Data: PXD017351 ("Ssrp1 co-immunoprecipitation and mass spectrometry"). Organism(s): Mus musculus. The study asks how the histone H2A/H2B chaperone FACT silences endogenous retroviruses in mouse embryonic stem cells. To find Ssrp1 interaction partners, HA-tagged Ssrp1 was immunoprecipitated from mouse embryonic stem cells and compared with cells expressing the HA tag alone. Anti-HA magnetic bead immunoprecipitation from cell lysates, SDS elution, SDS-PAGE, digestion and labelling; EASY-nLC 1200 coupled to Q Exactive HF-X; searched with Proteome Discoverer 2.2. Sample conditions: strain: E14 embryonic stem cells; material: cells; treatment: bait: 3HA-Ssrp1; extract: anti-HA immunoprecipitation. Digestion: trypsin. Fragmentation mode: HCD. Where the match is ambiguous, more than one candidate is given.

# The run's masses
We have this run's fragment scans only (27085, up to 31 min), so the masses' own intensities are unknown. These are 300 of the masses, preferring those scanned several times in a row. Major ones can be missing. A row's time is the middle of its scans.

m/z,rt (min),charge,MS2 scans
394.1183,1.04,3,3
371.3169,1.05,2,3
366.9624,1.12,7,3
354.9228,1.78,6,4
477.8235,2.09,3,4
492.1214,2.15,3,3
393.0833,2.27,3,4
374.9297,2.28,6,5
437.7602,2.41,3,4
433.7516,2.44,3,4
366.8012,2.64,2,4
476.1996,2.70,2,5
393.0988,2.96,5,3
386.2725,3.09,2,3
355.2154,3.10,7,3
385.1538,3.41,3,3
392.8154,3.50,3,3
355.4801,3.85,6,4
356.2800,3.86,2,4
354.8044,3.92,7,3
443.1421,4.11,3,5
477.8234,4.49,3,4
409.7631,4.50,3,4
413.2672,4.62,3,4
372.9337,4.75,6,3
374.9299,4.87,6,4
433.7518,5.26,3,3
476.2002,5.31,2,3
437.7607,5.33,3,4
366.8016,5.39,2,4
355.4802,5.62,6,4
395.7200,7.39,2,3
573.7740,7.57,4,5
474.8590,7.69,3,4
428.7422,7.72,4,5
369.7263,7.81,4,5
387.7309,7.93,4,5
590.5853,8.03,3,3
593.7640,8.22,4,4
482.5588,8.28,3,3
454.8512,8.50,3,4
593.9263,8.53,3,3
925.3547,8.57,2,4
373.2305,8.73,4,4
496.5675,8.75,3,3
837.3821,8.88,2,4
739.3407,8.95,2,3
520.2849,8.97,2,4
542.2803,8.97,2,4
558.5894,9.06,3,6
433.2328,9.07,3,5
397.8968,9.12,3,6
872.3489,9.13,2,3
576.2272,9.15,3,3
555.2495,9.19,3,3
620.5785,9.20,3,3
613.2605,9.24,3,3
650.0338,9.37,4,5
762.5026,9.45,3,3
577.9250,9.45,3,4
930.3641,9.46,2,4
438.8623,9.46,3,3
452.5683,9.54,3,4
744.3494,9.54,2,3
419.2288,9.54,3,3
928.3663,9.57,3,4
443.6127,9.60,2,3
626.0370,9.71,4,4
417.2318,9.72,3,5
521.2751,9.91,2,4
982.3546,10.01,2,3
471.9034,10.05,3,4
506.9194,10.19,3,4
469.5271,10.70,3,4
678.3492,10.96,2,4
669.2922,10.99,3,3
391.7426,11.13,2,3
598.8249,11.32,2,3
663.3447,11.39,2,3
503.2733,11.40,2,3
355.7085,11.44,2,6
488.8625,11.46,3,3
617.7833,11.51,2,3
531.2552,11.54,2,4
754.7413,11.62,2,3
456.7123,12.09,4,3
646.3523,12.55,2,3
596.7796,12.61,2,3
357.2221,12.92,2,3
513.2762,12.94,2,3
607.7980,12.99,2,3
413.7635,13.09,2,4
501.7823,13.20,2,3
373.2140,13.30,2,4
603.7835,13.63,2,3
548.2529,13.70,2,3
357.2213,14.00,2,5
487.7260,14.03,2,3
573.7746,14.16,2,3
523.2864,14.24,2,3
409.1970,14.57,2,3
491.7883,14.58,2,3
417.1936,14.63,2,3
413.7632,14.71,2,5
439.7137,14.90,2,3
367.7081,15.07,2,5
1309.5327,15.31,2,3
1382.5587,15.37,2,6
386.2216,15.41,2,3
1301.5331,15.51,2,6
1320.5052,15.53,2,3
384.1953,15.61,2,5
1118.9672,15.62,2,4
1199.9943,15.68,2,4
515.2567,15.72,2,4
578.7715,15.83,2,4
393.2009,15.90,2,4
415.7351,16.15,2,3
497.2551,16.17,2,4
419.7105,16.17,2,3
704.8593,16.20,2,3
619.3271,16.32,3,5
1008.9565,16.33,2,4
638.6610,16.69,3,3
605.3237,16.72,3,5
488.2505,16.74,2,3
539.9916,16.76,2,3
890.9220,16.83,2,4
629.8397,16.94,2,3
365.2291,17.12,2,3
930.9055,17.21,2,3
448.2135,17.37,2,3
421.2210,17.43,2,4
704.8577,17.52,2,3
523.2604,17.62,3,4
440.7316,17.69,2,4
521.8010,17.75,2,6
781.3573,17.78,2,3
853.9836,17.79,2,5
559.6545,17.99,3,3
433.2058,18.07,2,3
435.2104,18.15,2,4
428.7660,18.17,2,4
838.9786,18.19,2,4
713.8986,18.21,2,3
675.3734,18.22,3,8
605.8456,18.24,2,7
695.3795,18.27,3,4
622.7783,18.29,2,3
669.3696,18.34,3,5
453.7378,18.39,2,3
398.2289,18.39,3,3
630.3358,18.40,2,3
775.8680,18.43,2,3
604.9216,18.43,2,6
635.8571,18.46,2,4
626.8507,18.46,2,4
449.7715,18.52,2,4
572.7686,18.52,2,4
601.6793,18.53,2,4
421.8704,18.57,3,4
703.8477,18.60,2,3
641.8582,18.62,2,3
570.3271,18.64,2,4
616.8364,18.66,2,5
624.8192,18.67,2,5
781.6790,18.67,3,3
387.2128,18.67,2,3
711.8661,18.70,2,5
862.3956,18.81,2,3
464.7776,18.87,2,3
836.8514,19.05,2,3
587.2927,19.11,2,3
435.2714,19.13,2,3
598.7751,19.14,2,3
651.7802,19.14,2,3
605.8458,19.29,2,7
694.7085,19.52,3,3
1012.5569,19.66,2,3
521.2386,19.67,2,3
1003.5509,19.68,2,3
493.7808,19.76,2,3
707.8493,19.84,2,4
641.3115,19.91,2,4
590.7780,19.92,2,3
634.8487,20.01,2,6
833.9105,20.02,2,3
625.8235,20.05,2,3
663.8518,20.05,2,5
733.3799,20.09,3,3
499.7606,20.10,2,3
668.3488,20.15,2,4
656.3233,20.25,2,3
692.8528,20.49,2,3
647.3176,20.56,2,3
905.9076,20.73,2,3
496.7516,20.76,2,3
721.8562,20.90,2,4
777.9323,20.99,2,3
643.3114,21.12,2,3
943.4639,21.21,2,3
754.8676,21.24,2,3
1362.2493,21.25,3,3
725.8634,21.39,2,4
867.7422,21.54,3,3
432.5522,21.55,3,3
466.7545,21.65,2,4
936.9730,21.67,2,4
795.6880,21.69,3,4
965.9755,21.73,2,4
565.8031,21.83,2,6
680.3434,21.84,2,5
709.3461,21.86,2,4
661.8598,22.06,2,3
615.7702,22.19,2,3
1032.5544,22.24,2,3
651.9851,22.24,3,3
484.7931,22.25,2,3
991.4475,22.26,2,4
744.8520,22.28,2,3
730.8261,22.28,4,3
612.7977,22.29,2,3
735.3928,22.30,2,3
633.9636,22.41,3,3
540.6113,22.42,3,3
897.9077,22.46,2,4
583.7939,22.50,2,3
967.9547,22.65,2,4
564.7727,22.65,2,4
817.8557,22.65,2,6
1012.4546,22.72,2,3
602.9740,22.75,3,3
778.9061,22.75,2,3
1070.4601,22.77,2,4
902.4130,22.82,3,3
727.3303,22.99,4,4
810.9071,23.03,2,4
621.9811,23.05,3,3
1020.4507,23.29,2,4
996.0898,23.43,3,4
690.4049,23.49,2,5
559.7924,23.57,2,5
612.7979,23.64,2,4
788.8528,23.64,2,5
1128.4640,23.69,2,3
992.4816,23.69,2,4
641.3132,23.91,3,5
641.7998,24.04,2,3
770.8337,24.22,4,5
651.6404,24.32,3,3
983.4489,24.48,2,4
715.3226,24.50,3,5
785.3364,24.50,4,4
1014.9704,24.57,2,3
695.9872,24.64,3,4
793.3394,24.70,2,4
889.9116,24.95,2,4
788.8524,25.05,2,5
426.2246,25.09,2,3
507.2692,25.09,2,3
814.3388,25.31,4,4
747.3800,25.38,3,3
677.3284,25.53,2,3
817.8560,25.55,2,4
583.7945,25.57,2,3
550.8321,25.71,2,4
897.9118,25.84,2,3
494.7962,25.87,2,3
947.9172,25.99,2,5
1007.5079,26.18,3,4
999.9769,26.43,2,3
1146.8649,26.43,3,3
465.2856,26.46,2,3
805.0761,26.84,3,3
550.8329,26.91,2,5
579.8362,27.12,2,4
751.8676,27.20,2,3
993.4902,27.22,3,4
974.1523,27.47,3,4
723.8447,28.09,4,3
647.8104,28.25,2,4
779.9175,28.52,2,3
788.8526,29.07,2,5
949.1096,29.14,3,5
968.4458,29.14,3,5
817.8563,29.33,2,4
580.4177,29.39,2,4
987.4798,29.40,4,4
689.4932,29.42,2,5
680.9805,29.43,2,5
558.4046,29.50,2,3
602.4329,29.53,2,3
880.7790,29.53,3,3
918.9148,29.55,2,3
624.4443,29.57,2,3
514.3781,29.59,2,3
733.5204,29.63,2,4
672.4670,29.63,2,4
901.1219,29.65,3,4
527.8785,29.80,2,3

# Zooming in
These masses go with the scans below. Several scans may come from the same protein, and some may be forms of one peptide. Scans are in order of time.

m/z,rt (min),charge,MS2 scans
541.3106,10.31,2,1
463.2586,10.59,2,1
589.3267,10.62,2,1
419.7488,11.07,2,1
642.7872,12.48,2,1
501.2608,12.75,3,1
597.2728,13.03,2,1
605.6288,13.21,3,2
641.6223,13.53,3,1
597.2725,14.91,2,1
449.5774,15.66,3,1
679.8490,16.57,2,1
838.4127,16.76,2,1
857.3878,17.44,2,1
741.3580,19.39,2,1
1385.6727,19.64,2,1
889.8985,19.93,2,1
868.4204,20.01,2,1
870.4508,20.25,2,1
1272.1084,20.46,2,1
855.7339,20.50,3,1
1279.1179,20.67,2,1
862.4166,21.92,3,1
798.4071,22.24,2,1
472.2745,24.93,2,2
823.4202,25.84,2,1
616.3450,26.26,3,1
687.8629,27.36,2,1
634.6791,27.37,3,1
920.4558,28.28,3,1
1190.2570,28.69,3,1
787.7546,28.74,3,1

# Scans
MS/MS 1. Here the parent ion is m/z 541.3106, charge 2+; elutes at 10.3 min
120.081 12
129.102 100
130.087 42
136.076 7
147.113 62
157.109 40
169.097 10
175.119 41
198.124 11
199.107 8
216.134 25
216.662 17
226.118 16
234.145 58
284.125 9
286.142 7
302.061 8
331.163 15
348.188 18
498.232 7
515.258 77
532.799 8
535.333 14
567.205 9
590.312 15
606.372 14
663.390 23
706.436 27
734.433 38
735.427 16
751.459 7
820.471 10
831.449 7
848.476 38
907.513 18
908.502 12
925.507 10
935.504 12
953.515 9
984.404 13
Top hit: RPPLAAGANSK (firm)
Identified fragments: y1-H2O 129.102, y1 147.113, y2 234.145, y1-NH3 130.087, b9 848.476, b8 734.433, a8 706.436, y2-H2O 216.134, b7 663.390, a10 907.513, y3 348.188, y3-NH3 331.163, b5 535.333, b6 606.372, b10 935.504, y10 925.507, prec-NH3²⁺ 532.799, b9-NH3 831.449

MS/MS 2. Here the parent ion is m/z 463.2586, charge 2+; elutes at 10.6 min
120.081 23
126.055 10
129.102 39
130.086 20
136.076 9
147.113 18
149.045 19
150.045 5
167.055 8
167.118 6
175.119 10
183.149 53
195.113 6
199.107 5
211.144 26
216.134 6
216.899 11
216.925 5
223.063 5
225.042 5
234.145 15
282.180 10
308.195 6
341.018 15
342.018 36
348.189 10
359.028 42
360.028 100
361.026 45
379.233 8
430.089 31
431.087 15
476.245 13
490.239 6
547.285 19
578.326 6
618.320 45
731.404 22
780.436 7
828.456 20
Against scan 1, the neutral mass is about 156.10 Da lighter. Recurring here: scan 1's y1, y2 and y3. Shifted by that mass: that scan's b5 to 379.233 (b4 here), b8 to 578.326 (b7 here).
Top hit: PPLAAGANSK (firm)
Identified fragments: y7 618.320, y1-H2O 129.102, y8 731.404, y1-NH3 130.086, y9 828.456, y6 547.285, y1 147.113, y2 234.145, y5 476.245, PLA internal 282.180, y3 348.189, b4 379.233, a2 167.118, b7 578.326, b2 195.113, y2-H2O 216.134, b3 308.195

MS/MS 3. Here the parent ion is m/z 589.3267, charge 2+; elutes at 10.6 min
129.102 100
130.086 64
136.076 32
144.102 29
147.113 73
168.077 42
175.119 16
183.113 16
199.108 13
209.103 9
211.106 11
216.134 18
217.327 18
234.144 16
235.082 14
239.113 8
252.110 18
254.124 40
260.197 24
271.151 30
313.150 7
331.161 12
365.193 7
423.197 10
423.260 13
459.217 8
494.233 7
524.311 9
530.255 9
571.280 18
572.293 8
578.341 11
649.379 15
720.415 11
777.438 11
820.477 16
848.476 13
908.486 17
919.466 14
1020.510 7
Top hit: NRPPLAAGANS(-h2o)K (good)
Identified fragments: y1-H2O 129.102, y1 147.113, y1-NH3 130.086, b2-NH3 254.124, b2 271.151, y2 216.134, a9 820.477, b6 649.379, y2-NH3 199.108, b9 848.476, b5 578.341, b8 777.438, b7 720.415, y3-NH3 313.150

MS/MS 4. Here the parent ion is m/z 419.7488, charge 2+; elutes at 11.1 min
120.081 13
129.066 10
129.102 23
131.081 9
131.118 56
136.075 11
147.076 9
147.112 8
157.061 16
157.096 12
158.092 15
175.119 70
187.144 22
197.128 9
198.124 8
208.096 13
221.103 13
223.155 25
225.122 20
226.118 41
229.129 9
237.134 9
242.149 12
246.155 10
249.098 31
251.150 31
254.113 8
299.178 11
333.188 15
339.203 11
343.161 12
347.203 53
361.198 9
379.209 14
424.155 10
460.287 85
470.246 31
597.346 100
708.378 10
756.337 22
Top hit: LQHLTAR (firm)
Identified fragments: y5 597.346, y4 460.287, y1 175.119, y3 347.203, HL internal 251.150, HL-CO internal 223.155, b2-NH3 225.122, y1-NH3 158.092, b3 379.209, b2 242.149, y5²⁺ 299.178, y2 246.155, y6-NH3 708.378, b3-H2O 361.198, y2-NH3 229.129

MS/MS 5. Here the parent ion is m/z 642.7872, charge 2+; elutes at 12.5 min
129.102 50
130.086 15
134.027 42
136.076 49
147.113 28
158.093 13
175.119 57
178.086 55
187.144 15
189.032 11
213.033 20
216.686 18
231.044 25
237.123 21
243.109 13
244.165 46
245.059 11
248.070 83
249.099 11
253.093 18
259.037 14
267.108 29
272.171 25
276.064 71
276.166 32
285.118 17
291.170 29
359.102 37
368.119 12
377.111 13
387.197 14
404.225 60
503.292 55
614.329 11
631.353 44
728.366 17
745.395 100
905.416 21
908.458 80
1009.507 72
Top hit: NC[+58.0055]TYNQVQTR (good)
Identified fragments: y6 745.395, a2 248.070, y7 908.458, y8 1009.507, b2 276.064, y3 404.225, y1 175.119, y4 503.292, Imm-Y 136.076, y5 631.353, b3-H2O 359.102, y2 276.166, y6-NH3 728.366, b2-NH3 259.037, y3-NH3 387.197, NQ internal 243.109, y1-NH3 158.093, b3 377.111, y5-NH3 614.329

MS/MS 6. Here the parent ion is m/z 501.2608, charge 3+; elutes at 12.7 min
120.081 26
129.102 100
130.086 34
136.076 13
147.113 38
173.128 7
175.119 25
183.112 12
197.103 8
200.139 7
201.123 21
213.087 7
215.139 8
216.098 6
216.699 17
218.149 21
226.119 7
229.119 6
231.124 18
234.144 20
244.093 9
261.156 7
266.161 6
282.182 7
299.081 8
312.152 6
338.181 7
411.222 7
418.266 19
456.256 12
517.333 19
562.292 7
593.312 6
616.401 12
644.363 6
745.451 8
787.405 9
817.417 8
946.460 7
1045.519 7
Top hit: KHC[+58.0055]SDKEVVSLAK (good)
Identified fragments: y1-H2O 129.102, y1 147.113, y1-NH3 130.086, y2-NH3 201.123, y2 218.149, y4 418.266, y5 517.333, y6 616.401, y7 745.451, y2-H2O 200.139, b2 266.161

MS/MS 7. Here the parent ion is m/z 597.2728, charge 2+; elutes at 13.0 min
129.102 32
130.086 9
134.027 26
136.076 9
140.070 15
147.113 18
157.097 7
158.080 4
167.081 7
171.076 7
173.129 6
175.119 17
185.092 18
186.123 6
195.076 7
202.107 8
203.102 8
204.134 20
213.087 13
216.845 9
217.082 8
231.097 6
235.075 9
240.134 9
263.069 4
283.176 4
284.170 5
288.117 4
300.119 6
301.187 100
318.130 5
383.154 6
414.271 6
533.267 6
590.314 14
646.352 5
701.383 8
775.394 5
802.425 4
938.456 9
Top hit: ETC[+58.0055]TDTALPGK (good)
Identified fragments: y3 301.187, y1-H2O 129.102, y2 204.134, y1 147.113, b2-H2O 213.087, TC[+58.0055]-CO internal 235.075, y1-NH3 130.086, y7 701.383, a2 203.102, TD internal 217.082, TDT-H2O internal 300.119, b2 231.097, y2-H2O 186.123, y4 414.271, TDT internal 318.130, y8 802.425, DTA internal 288.117, y3-H2O 283.176, TC[+58.0055] internal 263.069

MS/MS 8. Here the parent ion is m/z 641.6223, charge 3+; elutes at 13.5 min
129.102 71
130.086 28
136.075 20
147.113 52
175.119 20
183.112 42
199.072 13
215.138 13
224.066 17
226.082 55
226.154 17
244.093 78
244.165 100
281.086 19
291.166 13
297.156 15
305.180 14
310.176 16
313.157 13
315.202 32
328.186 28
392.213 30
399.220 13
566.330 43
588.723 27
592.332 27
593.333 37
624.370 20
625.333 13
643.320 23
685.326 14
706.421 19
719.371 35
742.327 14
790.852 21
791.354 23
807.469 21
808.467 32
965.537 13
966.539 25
Top hit: ENVPPGPEAC[+58.0055]SVHQEGSK (good)
Identified fragments: b2 244.093, y1-H2O 129.102, b2-H2O 226.082, y1 147.113, y1-NH3 130.086, y15²⁺ iso1 791.354, y15²⁺ 790.852, y6 685.326, y14²⁺ 742.327, y3 291.166

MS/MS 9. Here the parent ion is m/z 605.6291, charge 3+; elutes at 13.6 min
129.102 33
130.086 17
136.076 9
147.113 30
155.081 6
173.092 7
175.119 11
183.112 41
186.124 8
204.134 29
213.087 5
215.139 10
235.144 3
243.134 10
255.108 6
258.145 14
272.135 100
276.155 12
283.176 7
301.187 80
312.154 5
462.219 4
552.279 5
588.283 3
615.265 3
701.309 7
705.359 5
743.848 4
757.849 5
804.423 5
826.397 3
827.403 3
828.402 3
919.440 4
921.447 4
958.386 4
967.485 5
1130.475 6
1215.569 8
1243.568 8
Against scan 7, the neutral mass is about 621.33 Da heavier. Recurring here: scan 7's y1, y2 and y3.
Top hit: RDPPRETC[+58.0055]TDTALPGK (good)
Identified fragments: b2 272.135, y3 301.187, y1-H2O 129.102, y1 147.113, y2 204.134, y1-NH3 130.086, y2-H2O 186.124, b12²⁺ 701.309, TA internal 173.092, y3-H2O 283.176, PG internal 155.081, b2-NH3 255.108, DP internal 213.087, b13²⁺ 757.849, b10²⁺ 615.265

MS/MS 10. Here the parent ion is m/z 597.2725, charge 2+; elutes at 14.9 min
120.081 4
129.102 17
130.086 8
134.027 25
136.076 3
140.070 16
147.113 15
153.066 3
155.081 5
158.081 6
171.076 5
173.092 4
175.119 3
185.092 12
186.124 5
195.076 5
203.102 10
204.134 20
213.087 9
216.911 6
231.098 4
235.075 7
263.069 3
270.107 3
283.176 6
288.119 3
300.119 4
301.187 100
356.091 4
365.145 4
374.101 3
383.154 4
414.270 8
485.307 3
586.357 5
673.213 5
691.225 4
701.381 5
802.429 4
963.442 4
Same precursor as scan 7, but 2 min later. Recurring here: scan 7's b2, y1, y2, y3, y4, y7 and y8.
Top hit: ETC[+58.0055]TDTALPGK (good)
Identified fragments: y3 301.187, y2 204.134, y1-H2O 129.102, y1 147.113, a2 203.102, b2-H2O 213.087, y4 414.270, y1-NH3 130.086, TC[+58.0055]-CO internal 235.075, y3-H2O 283.176, y7 701.381, y2-H2O 186.124, y6 586.357, PG internal 155.081, TA internal 173.092, b2 231.098, y9 963.442, b6-H2O 691.225, y8 802.429, b3-H2O 374.101, DTA internal 288.119, DTA-H2O internal 270.107, y5 485.307, TC[+58.0055] internal 263.069

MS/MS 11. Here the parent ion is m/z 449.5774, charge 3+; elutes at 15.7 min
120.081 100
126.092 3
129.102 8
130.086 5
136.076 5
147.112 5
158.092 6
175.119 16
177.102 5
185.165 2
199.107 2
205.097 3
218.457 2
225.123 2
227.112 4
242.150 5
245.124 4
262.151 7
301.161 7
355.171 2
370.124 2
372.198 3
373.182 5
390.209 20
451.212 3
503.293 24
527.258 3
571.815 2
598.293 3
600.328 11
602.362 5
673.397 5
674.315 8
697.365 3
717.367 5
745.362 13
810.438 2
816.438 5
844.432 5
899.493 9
Top hit: FGSRPEAVIQSR (firm)
Identified fragments: Imm-F 120.081, y4 503.293, y3 390.209, y1 175.119, b7 745.362, y11²⁺ 600.328, y8 899.493, GSR internal 301.161, y2 262.151, y1-NH3 158.092, y6 673.397, b8 844.432, a7 717.367, a2 177.102, y5 602.362, b7²⁺ 373.182, a8 816.438, IQ internal 242.150, y2-NH3 245.124, b2 205.097, y3-H2O 372.198, y10²⁺ 571.815

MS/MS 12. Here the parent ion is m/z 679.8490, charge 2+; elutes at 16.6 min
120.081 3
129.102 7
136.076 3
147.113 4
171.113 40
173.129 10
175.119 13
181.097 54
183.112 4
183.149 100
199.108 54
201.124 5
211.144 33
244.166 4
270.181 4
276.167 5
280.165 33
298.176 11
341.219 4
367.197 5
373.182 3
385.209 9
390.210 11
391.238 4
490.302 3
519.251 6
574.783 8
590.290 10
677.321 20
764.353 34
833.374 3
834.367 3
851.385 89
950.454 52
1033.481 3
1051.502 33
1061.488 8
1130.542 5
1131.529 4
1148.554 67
Top hit: PLPTVSSSAENTR (firm)
Identified fragments: a2 183.149, y8 851.385, y11 1148.554, PT internal 199.108, PT-H2O internal 181.097, y9 950.454, PT-CO internal 171.113, y7 764.353, PTV-H2O internal 280.165, y10 1051.502, b2 211.144, y6 677.321, y1 175.119, y3 390.210, PTV internal 298.176, TV-CO internal 173.129, y5 590.290, PTVS internal 385.209, y11²⁺ 574.783, y4 519.251, y11-H2O 1130.542, y2 276.167, TV internal 201.124, b4-H2O 391.238, y11-NH3 1131.529, TV-H2O internal 183.112, y8-H2O 833.374, y8-NH3 834.367, y10-H2O 1033.481, b5-H2O 490.302, y3-NH3 373.182

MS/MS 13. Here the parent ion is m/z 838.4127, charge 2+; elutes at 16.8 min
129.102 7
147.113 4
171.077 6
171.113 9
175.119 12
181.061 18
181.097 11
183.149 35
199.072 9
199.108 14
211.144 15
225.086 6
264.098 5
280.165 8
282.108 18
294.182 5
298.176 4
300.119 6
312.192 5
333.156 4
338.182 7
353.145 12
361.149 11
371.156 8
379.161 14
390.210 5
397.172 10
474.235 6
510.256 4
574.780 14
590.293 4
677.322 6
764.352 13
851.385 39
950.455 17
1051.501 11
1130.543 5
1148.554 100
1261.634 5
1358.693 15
Relative to scan 12, the neutral mass is about 317.13 Da heavier. Recurring here: that scan's y5, y6, y7, y8, y9, y10, y11 and y11²⁺.
Top hit: (ac)-SSTPLPTVSSSAENTR (good)
Identified fragments: y11 1148.554, y8 851.385, PL-CO internal 183.149, y9 950.455, PL internal 211.144, y13 1358.693, TP internal 199.108, y11²⁺ 574.780, y7 764.352, y1 175.119, TP-H2O internal 181.097, y10 1051.501, b4-H2O 397.172, b2-H2O 199.072, TP-CO internal 171.113, PTV-H2O internal 280.165, b3-H2O 300.119, y6 677.322, y3 390.210, y12 1261.634, y11-H2O 1130.543, TPL internal 312.192, TPL-H2O internal 294.182, PTV internal 298.176, y5 590.293, b5-H2O 510.256

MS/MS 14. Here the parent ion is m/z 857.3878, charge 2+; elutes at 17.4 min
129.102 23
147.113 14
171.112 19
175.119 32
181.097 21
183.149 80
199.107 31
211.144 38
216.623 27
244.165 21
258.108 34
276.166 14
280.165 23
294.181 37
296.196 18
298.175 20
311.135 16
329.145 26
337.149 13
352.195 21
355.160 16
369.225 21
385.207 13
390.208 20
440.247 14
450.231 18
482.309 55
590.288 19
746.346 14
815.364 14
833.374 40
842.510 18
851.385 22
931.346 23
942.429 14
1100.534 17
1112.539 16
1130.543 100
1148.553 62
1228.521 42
Top hit: SSTPLPTVSSS(ph)AENTR (tentative); alternatively SSTPLPTVSS(ph)SAENTR (speculative); alternatively SSTPLPTVS(ph)SSAENTR (speculative)
Identified fragments under the best match: y11-H3PO4 1130.543, y11 1228.521, y8-H3PO4 833.374, b3-H2O 258.108, y1 175.119, y8 931.346, PTV-H2O internal 280.165, PTV internal 298.175, y3 390.208, y5 590.288, b4-H2O 355.160, y7-H3PO4 746.346, y2 276.166, PTVS internal 385.207

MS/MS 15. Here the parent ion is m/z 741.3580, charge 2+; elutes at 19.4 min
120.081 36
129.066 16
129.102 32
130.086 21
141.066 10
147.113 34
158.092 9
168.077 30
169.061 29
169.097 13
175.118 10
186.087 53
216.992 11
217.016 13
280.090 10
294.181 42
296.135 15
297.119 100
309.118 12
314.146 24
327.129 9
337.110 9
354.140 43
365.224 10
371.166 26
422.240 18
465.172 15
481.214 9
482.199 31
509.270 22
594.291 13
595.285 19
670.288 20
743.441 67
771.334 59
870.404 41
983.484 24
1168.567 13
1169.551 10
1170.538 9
Top hit: QGQGQLVTC[+58.0055]SGAFK (good)
Identified fragments: b3-NH3 297.119, y7 771.334, b2 186.087, b4-NH3 354.140, y2 294.181, y8 870.404, Imm-F 120.081, y1 147.113, y1-H2O 129.102, b5-NH3 482.199, b2-H2O 168.077, b2-NH3 169.061, b4 371.166, b3 314.146, y9 983.484, y5 509.270, y1-NH3 130.086, y6 670.288, b6-NH3 595.285, y4 422.240, GA internal 129.066, b3-H2O 296.135, y11 1168.567, a2 158.092, b5-H2O 481.214

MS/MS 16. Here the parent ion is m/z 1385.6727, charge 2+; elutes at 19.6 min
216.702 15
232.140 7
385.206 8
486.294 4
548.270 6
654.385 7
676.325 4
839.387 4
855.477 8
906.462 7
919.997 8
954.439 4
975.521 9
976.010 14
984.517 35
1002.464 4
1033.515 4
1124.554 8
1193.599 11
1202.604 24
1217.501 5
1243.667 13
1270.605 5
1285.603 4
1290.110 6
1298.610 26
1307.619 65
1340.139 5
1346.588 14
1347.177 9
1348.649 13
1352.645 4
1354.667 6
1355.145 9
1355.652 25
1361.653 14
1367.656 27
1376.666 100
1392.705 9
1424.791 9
Top hit: GPPDFSSDEEREPTPVLGSGASVGR(me)GR (speculative)
Identified fragments: prec-H2O²⁺ 1376.666, y19²⁺ 984.517, b26²⁺ 1298.610, y23²⁺ 1202.604, y19-NH3²⁺ 976.010, y26-NH3²⁺ 1348.649, y23-H2O²⁺ 1193.599, y19-H2O²⁺ 975.521, y15 1424.791, y18²⁺ 919.997, y17²⁺ 855.477, y2 232.140, b26-NH3²⁺ 1290.110, b11 1217.501, y20-NH3²⁺ 1033.515

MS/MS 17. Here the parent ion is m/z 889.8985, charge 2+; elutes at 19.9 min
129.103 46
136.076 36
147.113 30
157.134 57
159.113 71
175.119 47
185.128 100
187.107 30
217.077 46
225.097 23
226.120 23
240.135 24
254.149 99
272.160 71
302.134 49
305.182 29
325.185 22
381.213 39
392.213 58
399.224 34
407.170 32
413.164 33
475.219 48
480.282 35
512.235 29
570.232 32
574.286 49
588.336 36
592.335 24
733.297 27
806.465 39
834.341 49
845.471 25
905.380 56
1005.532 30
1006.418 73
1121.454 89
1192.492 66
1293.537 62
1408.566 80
Top hit: IASVDTADTATYYC[+58.0055]AR (good)
Identified fragments: b2 185.128, b3-H2O 254.149, y9 1121.454, y12 1408.566, SV-CO internal 159.113, b3 272.160, y10 1192.492, y11 1293.537, a2 157.134, y7 905.380, SVD internal 302.134, y6 834.341, y1 175.119, Imm-Y 136.076, y4 570.232, y3 407.170, SV internal 187.107, y5 733.297

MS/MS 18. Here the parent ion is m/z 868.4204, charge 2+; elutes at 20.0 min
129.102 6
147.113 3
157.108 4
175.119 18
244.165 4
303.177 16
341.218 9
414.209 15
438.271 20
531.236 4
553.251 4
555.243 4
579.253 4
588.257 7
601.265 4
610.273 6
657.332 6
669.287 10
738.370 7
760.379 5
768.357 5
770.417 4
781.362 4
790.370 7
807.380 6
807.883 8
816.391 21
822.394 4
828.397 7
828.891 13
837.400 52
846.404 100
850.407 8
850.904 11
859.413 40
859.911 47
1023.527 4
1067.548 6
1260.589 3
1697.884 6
Top hit: SELVANNVTLPAGEQR + a calcium ion in place of two protons (+37.947 Da) (site open) (speculative); alternatively EQERKGETSAANMQR with an M+1 precursor (speculative)
Identified fragments under the best match: prec-NH3²⁺ 859.911, prec-H2O²⁺ 859.413, y15-NH3²⁺ 816.391, y1 175.119, y2 303.177, y3-H2O 414.209, y6 657.332, y10-NH3 1067.548, y7 770.417, y1-H2O 157.108

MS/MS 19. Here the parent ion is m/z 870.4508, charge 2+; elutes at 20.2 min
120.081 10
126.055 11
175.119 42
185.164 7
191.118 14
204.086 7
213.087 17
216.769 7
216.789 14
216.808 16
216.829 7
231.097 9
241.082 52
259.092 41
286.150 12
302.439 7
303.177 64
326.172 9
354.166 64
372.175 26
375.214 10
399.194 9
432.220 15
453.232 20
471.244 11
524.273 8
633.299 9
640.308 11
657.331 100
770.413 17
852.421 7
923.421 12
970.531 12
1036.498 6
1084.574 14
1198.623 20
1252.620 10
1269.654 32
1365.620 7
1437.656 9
Top hit: (ac)-SELVANNVTLPAGEQR (fair)
Identified fragments: y6 657.331, y2 303.177, b3-H2O 354.166, b2-H2O 241.082, y1 175.119, b2 259.092, y12 1269.654, b3 372.175, y11 1198.623, b4-H2O 453.232, y7 770.413, y3 432.220, y10 1084.574, y9 970.531, y2-NH3 286.150, y6-NH3 640.308, b4 471.244, y12-NH3 1252.620, a2 231.097, b5-H2O 524.273

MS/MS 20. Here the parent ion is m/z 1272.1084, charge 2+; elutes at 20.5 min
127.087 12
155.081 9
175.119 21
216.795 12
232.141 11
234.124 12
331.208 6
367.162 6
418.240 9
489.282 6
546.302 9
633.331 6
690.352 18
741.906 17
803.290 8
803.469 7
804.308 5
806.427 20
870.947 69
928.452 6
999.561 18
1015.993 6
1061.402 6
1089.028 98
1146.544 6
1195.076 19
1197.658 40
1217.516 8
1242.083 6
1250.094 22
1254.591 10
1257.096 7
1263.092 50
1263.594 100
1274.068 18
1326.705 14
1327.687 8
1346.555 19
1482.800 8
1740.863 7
Top hit: GPPDFSSDEEREPTPVLGSGASVGR (firm)
Identified fragments: prec-NH3²⁺ 1263.594, y21²⁺ 1089.028, y17²⁺ 870.947, prec-H2O²⁺ 1263.092, y13 1197.658, y1 175.119, y16²⁺ 806.427, b12 1346.555, y23²⁺ 1195.076, y8 690.352, y11 999.561, y15²⁺ 741.906, y14 1326.705, a2 127.087, b3-H2O 234.124, y2 232.141, b2 155.081, y6 546.302, y4 418.240, b11 1217.516, y15 1482.800, y5 489.282, b4 367.162, y22²⁺ 1146.544, b10 1061.402, y7 633.331, y18²⁺ 928.452, y3 331.208

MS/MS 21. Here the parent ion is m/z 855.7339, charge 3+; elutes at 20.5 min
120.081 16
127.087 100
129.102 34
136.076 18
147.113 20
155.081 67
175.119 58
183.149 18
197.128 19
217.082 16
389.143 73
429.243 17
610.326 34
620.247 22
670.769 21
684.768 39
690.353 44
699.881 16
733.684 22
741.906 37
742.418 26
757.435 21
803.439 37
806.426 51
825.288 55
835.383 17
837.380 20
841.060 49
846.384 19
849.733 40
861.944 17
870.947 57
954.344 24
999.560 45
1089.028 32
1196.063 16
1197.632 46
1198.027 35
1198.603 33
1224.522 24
Top hit: GPPDFSSDEEREPTPVLGSGASVGR and a sodium ion in place of a proton (+21.982 Da), position not fixed by the fragments (tentative)
Identified fragments: a2 127.087, b4 389.143, b2 155.081, y1 175.119, y17²⁺ 870.947, y16²⁺ 806.426, y11 999.560, y8 690.353, prec-H2O³⁺ 849.733, b12²⁺ 684.768, y15²⁺ 741.906, y9 803.439, y21²⁺ 1089.028, b9 954.344, b11²⁺ 620.247, PV internal 197.128, y17-H2O²⁺ 861.944, Imm-F 120.081

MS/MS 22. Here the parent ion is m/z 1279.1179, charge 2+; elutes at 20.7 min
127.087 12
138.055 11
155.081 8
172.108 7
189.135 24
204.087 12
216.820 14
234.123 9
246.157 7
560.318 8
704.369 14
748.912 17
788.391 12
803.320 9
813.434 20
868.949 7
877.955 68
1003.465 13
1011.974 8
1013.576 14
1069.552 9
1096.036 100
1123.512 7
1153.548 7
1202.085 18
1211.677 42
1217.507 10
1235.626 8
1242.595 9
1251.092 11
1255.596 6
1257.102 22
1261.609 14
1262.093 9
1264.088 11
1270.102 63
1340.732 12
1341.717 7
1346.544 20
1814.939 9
Against scan 20, the neutral mass is about 14.02 Da heavier. Shared peaks include that scan's b2, b11 and b12. Moved by the same mass: that scan's y1 to 189.135, y2 to 246.157, y6 to 560.318, y8 to 704.369, y11 to 1013.576.
Top hit: GPPDFSSDEEREPTPVLGSGASVGR(me) (good)
Identified fragments: y21²⁺ 1096.036, y17²⁺ 877.955, prec-H2O²⁺ 1270.102, y13 1211.677, y1 189.135, y16²⁺ 813.434, b12 1346.544, y23²⁺ 1202.085, y15²⁺ 748.912, y11 1013.576, y8 704.369, a2 127.087, b11 1217.507, b3-H2O 234.123, b8 803.320, y6 560.318, b2 155.081, y2 246.157, y1-NH3 172.108, y22²⁺ 1153.548, y17-H2O²⁺ 868.949

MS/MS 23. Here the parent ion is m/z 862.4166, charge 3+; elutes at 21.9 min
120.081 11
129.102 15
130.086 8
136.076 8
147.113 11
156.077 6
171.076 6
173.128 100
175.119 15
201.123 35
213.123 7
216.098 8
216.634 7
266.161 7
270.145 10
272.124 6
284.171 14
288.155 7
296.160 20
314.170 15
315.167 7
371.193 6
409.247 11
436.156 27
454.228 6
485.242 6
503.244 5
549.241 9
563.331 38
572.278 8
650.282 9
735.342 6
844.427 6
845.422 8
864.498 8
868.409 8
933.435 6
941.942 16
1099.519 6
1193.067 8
Top hit: SLSTTNVFAC[+58.0055]SDRPTVIYSSNHK (good)
Identified fragments: a2 173.128, b2 201.123, y16²⁺ 941.942, y1-H2O 129.102, y2 284.171, Imm-F 120.081, y1 147.113, b3-H2O 270.145, TN internal 216.098, Imm-Y 136.076, y1-NH3 130.086, y15²⁺ 868.409, y5 572.278, y21²⁺ 1193.067, y2-H2O 266.161, TNV internal 315.167, b3 288.155, y4 485.242, b4-H2O 371.193, y6 735.342, y16-NH3²⁺ 933.435

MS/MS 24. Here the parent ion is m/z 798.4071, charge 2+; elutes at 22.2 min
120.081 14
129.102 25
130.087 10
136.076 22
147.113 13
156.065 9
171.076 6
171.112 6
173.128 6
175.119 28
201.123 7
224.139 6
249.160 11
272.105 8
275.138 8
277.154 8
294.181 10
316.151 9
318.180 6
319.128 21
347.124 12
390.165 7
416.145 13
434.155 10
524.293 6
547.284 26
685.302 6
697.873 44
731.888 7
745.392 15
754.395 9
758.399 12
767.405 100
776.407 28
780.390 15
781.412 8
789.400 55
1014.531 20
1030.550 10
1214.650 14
Top hit: IYC[+58.0055]KPHFNQLFK (good)
Identified fragments: prec-H2O²⁺ 789.400, y1-H2O 129.102, Imm-Y 136.076, Imm-F 120.081, y1 147.113, a2 249.160, y8 1030.550, y2 294.181, y1-NH3 130.087, b2 277.154

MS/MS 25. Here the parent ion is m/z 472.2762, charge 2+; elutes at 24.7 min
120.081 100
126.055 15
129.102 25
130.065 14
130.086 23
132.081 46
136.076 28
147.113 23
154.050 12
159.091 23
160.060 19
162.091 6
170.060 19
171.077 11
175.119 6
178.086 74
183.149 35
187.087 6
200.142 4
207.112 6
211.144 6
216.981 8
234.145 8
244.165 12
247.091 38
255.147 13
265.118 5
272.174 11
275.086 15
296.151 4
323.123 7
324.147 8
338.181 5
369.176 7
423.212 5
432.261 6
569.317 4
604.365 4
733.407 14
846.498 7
Top hit: IPEVGTVTK (good)
Identified fragments: a2 183.149, y1-H2O 129.102, y1-NH3 130.086, y1 147.113, y7 733.407, b2 211.144, y6 604.365

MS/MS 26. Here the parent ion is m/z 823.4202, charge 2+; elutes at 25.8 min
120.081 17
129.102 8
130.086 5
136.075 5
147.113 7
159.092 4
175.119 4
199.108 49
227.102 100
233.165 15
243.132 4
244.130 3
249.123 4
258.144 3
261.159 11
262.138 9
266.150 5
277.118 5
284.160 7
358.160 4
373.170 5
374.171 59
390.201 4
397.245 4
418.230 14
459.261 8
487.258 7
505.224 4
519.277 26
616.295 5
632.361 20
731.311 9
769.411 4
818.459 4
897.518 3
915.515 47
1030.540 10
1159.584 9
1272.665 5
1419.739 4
Top hit: PEFLEDPSVLTK(fo)DK (good)
Identified fragments: b2 227.102, b3 374.171, a2 199.108, y8 915.515, y4 519.277, y5 632.361, Imm-F 120.081, FL-CO internal 233.165, y3 418.230, FL internal 261.159, y9 1030.540, y10 1159.584, y2 262.138, y1-H2O 129.102, a4 459.261, y1 147.113, b4 487.258, PSV internal 284.160, EF internal 277.118, y1-NH3 130.086, TK(fo)D internal 373.170, y11 1272.665, PSV-H2O internal 266.150, b5 616.295, EF-CO internal 249.123, LED internal 358.160, y12 1419.739, EFL internal 390.201, PSVL internal 397.245, LE internal 243.132, y7 818.459, TK(fo) internal 258.144, y2-H2O 244.130

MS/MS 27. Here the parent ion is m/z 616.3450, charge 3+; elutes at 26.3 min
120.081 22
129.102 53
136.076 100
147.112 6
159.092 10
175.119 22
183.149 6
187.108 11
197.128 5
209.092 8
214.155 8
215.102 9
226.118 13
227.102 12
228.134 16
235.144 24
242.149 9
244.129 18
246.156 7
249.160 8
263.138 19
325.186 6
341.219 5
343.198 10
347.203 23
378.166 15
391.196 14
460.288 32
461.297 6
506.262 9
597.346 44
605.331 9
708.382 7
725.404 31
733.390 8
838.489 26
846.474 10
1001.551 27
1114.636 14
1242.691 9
Against scan 4, this peptide measures about 1008.53 Da heavier. Shared peaks include that scan's y1, y2, y3, y4 and y5.
Top hit: KDVYVQLYLQHLTAR (firm)
Identified fragments: Imm-Y 136.076, y5 597.346, y4 460.288, y6 725.404, y8 1001.551, y7 838.489, VY-CO internal 235.144, y3 347.203, y1 175.119, VY internal 263.138, b2 244.129, VQ internal 228.134, DVY internal 378.166, YVQ internal 391.196, y9 1114.636, b2-H2O 226.118, b2-NH3 227.102, DV-CO internal 187.108, b3 343.198, b7 846.474, QL internal 242.149, y10 1242.691, DV internal 215.102, b5 605.331, b4 506.262, QL-CO internal 214.155, b6 733.390, y6-NH3 708.382, y2 246.156, b3-H2O 325.186, VQL internal 341.219

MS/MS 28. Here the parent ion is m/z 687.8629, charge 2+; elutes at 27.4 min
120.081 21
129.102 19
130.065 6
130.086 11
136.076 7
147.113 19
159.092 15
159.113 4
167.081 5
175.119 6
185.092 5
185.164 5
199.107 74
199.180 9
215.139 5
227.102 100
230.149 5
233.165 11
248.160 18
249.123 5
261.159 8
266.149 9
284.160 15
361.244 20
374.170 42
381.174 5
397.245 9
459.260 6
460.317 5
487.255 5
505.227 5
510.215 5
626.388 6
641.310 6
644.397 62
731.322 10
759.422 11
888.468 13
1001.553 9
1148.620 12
Compared with scan 26, the neutral mass is about 271.11 Da lighter. Recurring here: scan 26's b2, b3, b4 and y1. Moved by the same mass: that scan's y4 to 248.160 (y2 here), y5 to 361.244 (y3 here), y8 to 644.397 (y6 here), y9 to 759.422 (y7 here), y10 to 888.468 (y8 here).
Top hit: PEFLEDPSVLTK (firm)
Identified fragments: b2 227.102, a2 199.107, y6 644.397, b3 374.170, Imm-F 120.081, y3 361.244, y1-H2O 129.102, y1 147.113, y2 248.160, PSV internal 284.160, y8 888.468, y10 1148.620, y1-NH3 130.086, FL-CO internal 233.165, y7 759.422, b6 731.322, PSVL internal 397.245, PSV-H2O internal 266.149, y9 1001.553, FL internal 261.159, y6-H2O 626.388, a4 459.260, PS internal 185.092, b4 487.255, FLED internal 505.227, y2-H2O 230.149, LT internal 215.139, PS-H2O internal 167.081, y4 460.317

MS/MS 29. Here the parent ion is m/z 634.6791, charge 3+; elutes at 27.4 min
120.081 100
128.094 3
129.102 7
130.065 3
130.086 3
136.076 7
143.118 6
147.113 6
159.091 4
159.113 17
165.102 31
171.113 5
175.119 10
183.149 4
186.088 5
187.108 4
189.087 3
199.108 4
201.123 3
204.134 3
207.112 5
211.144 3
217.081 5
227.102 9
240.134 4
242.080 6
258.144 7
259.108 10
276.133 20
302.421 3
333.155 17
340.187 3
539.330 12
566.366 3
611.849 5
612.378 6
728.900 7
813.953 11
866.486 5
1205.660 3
Top hit: FQGISFPEISTRPPLGR (good)
Identified fragments: Imm-F 120.081, b2 276.133, b3 333.155, y5 539.330, y15²⁺ 813.953, y1 175.119, b2-NH3 259.108, PE internal 227.102, y13²⁺ 728.900, GIS internal 258.144, GI-CO internal 143.118, GI internal 171.113, y11²⁺ 611.849, QG internal 186.088, y8-NH3 866.486, GIS-H2O internal 240.134, PL-CO internal 183.149, PE-CO internal 199.108, ST internal 189.087, PL internal 211.144, IS internal 201.123, y11-NH3 1205.660, PEI internal 340.187

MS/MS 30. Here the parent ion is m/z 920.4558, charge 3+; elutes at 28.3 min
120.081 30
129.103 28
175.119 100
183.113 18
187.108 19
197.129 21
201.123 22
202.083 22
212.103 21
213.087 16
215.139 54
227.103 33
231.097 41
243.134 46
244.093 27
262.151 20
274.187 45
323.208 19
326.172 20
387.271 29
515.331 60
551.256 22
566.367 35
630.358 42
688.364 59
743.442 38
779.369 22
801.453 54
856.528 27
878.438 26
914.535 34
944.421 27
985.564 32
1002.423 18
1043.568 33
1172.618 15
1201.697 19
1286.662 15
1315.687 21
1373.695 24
Top hit: no confident match

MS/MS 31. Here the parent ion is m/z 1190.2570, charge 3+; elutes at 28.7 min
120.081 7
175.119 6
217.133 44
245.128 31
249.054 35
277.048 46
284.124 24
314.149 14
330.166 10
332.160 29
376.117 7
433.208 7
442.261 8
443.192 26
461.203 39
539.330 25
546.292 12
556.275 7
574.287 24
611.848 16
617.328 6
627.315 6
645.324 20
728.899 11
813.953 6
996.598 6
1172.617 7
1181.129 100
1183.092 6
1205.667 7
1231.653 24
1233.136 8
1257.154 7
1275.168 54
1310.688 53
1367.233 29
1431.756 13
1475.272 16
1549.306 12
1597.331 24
Relative to scan 29, this peptide measures about 1666.73 Da heavier. Shared peaks include that scan's y1, y5, y11²⁺, y13²⁺ and y15²⁺.
Top hit: DC[+58.0055]VPFSELASTPSGAFFQGISFPEISTRPPLGR (good)
Identified fragments: y22²⁺ 1181.129, y24²⁺ 1275.168, y25²⁺ 1310.688, b2 277.048, PF-CO internal 217.133, PFSE internal 461.203, a2 249.054, PF internal 245.128, y26²⁺ 1367.233, PFS internal 332.160, y5 539.330, y30²⁺ 1597.331, PFSEL internal 574.287, y23²⁺ 1231.653, PFSELA internal 645.324, y28²⁺ 1475.272, y11²⁺ 611.848, PFS-H2O internal 314.149, y27²⁺ 1431.756, y13²⁺ 728.899, SEL internal 330.166, y8²⁺ 442.261, y22-NH3²⁺ 1172.617, b3 376.117, y11-NH3 1205.667, Imm-F 120.081, y15²⁺ 813.953, y1 175.119, y9 996.598

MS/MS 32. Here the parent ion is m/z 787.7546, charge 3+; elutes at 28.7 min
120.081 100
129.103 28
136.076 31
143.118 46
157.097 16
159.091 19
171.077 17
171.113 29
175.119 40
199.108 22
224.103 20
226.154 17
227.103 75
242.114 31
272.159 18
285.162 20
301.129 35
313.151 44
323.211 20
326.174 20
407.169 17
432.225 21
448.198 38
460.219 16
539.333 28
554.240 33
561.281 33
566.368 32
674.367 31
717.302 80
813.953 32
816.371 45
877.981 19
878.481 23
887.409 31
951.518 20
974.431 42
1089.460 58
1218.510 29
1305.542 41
Compared with scan 29, this peptide measures about 459.23 Da heavier. Recurring here: scan 29's y1, y5 and y15²⁺.
Top hit: PSGAFFQGISFPEISTRPPLGR (good)
Identified fragments: Imm-F 120.081, b4 313.151, y1 175.119, y15²⁺ 813.953, b3 242.114, y5 539.333, y16²⁺ iso1 878.481, a5 432.225, y17²⁺ 951.518, b3-H2O 224.103, y16²⁺ 877.981, b5 460.219, a2 157.097

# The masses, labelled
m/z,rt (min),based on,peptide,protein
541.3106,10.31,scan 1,RPPLAAGANSK,Tmpo
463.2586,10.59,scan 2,PPLAAGANSK,Tmpo
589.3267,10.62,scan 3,NRPPLAAGANS(-h2o)K,Tmpo
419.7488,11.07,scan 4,LQHLTAR,Tmpo
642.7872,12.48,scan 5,NC[+58.0055]TYNQVQTR,Tcea3
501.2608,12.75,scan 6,KHC[+58.0055]SDKEVVSLAK,Tcea3
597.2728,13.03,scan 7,ETC[+58.0055]TDTALPGK,Tmpo
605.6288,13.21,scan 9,RDPPRETC[+58.0055]TDTALPGK,Tmpo
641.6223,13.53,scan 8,ENVPPGPEAC[+58.0055]SVHQEGSK,Lima1
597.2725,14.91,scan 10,ETC[+58.0055]TDTALPGK,Tmpo
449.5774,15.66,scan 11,FGSRPEAVIQSR,Lima1
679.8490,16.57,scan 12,PLPTVSSSAENTR,Tmpo
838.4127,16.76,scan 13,(ac)-SSTPLPTVSSSAENTR,Tmpo
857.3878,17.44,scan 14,SSTPLPTVSSS(ph)AENTR (site uncertain),Tmpo
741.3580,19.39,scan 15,QGQGQLVTC[+58.0055]SGAFK,Ddb1
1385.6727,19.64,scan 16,GPPDFSSDEEREPTPVLGSGASVGR(me)GR (only a guess),"Tmpo, if the peptide is right"
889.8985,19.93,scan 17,IASVDTADTATYYC[+58.0055]AR,Fab4201 heavy chain (A0A0M3KL48)
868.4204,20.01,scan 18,SELVANNVTLPAGEQR with a calcium ion in place of two protons (+37.947 Da) (unlocalised) (only a guess),"Tmpo, if the peptide is right"
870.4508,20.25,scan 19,(ac)-SELVANNVTLPAGEQR (uncertain),"Tmpo, if the peptide is right"
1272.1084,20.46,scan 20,GPPDFSSDEEREPTPVLGSGASVGR,Tmpo
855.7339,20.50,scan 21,"GPPDFSSDEEREPTPVLGSGASVGR plus a sodium ion in place of a proton (+21.982 Da), site not determined (only a guess)","Tmpo, if the peptide is right"
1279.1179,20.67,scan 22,GPPDFSSDEEREPTPVLGSGASVGR(me),Tmpo
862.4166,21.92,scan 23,SLSTTNVFAC[+58.0055]SDRPTVIYSSNHK,Ddb1
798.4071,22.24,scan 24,IYC[+58.0055]KPHFNQLFK,Lima1
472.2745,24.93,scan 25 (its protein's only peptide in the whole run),IPEVGTVTK,Cnmd (rests on one peptide)
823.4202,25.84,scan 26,PEFLEDPSVLTK(fo)DK,Tmpo
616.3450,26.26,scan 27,KDVYVQLYLQHLTAR,Tmpo
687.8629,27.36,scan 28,PEFLEDPSVLTK,Tmpo
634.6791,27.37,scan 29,FQGISFPEISTRPPLGR,Tmpo
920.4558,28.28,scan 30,unknown,-
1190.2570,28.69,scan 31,DC[+58.0055]VPFSELASTPSGAFFQGISFPEISTRPPLGR,Tmpo
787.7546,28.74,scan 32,PSGAFFQGISFPEISTRPPLGR,Tmpo

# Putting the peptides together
- Scans 1, 2, 3, 4, 7, 9, 10, 12, 13, 14, 20, 22, 26, 27, 28, 29, 31 and 32: 15 peptides of Lamina-associated polypeptide 2, isoforms alpha/zeta (Tmpo, Q61033). These scans cover residues 2-15, 34-85, 157-172, 201-233 and 247-262 of its 693 residues. Scans 16, 18, 19 and 21 may belong here too.
- Scans 5 and 6: 2 peptides of Transcription elongation factor A protein 3 (Tcea3, P23881). These scans cover residues 57-69 and 316-325 of its 347 residues.
- Scans 8, 11 and 24: 3 peptides of LIM domain and actin-binding protein 1 (Lima1, Q9ERG0). These scans cover residues 130-141, 305-322 and 434-445 of its 753 residues.
- Scans 15 and 23: 2 peptides of DNA damage-binding protein 1 (Ddb1, Q3U1J4). These scans cover residues 370-383 and 643-665 of its 1140 residues.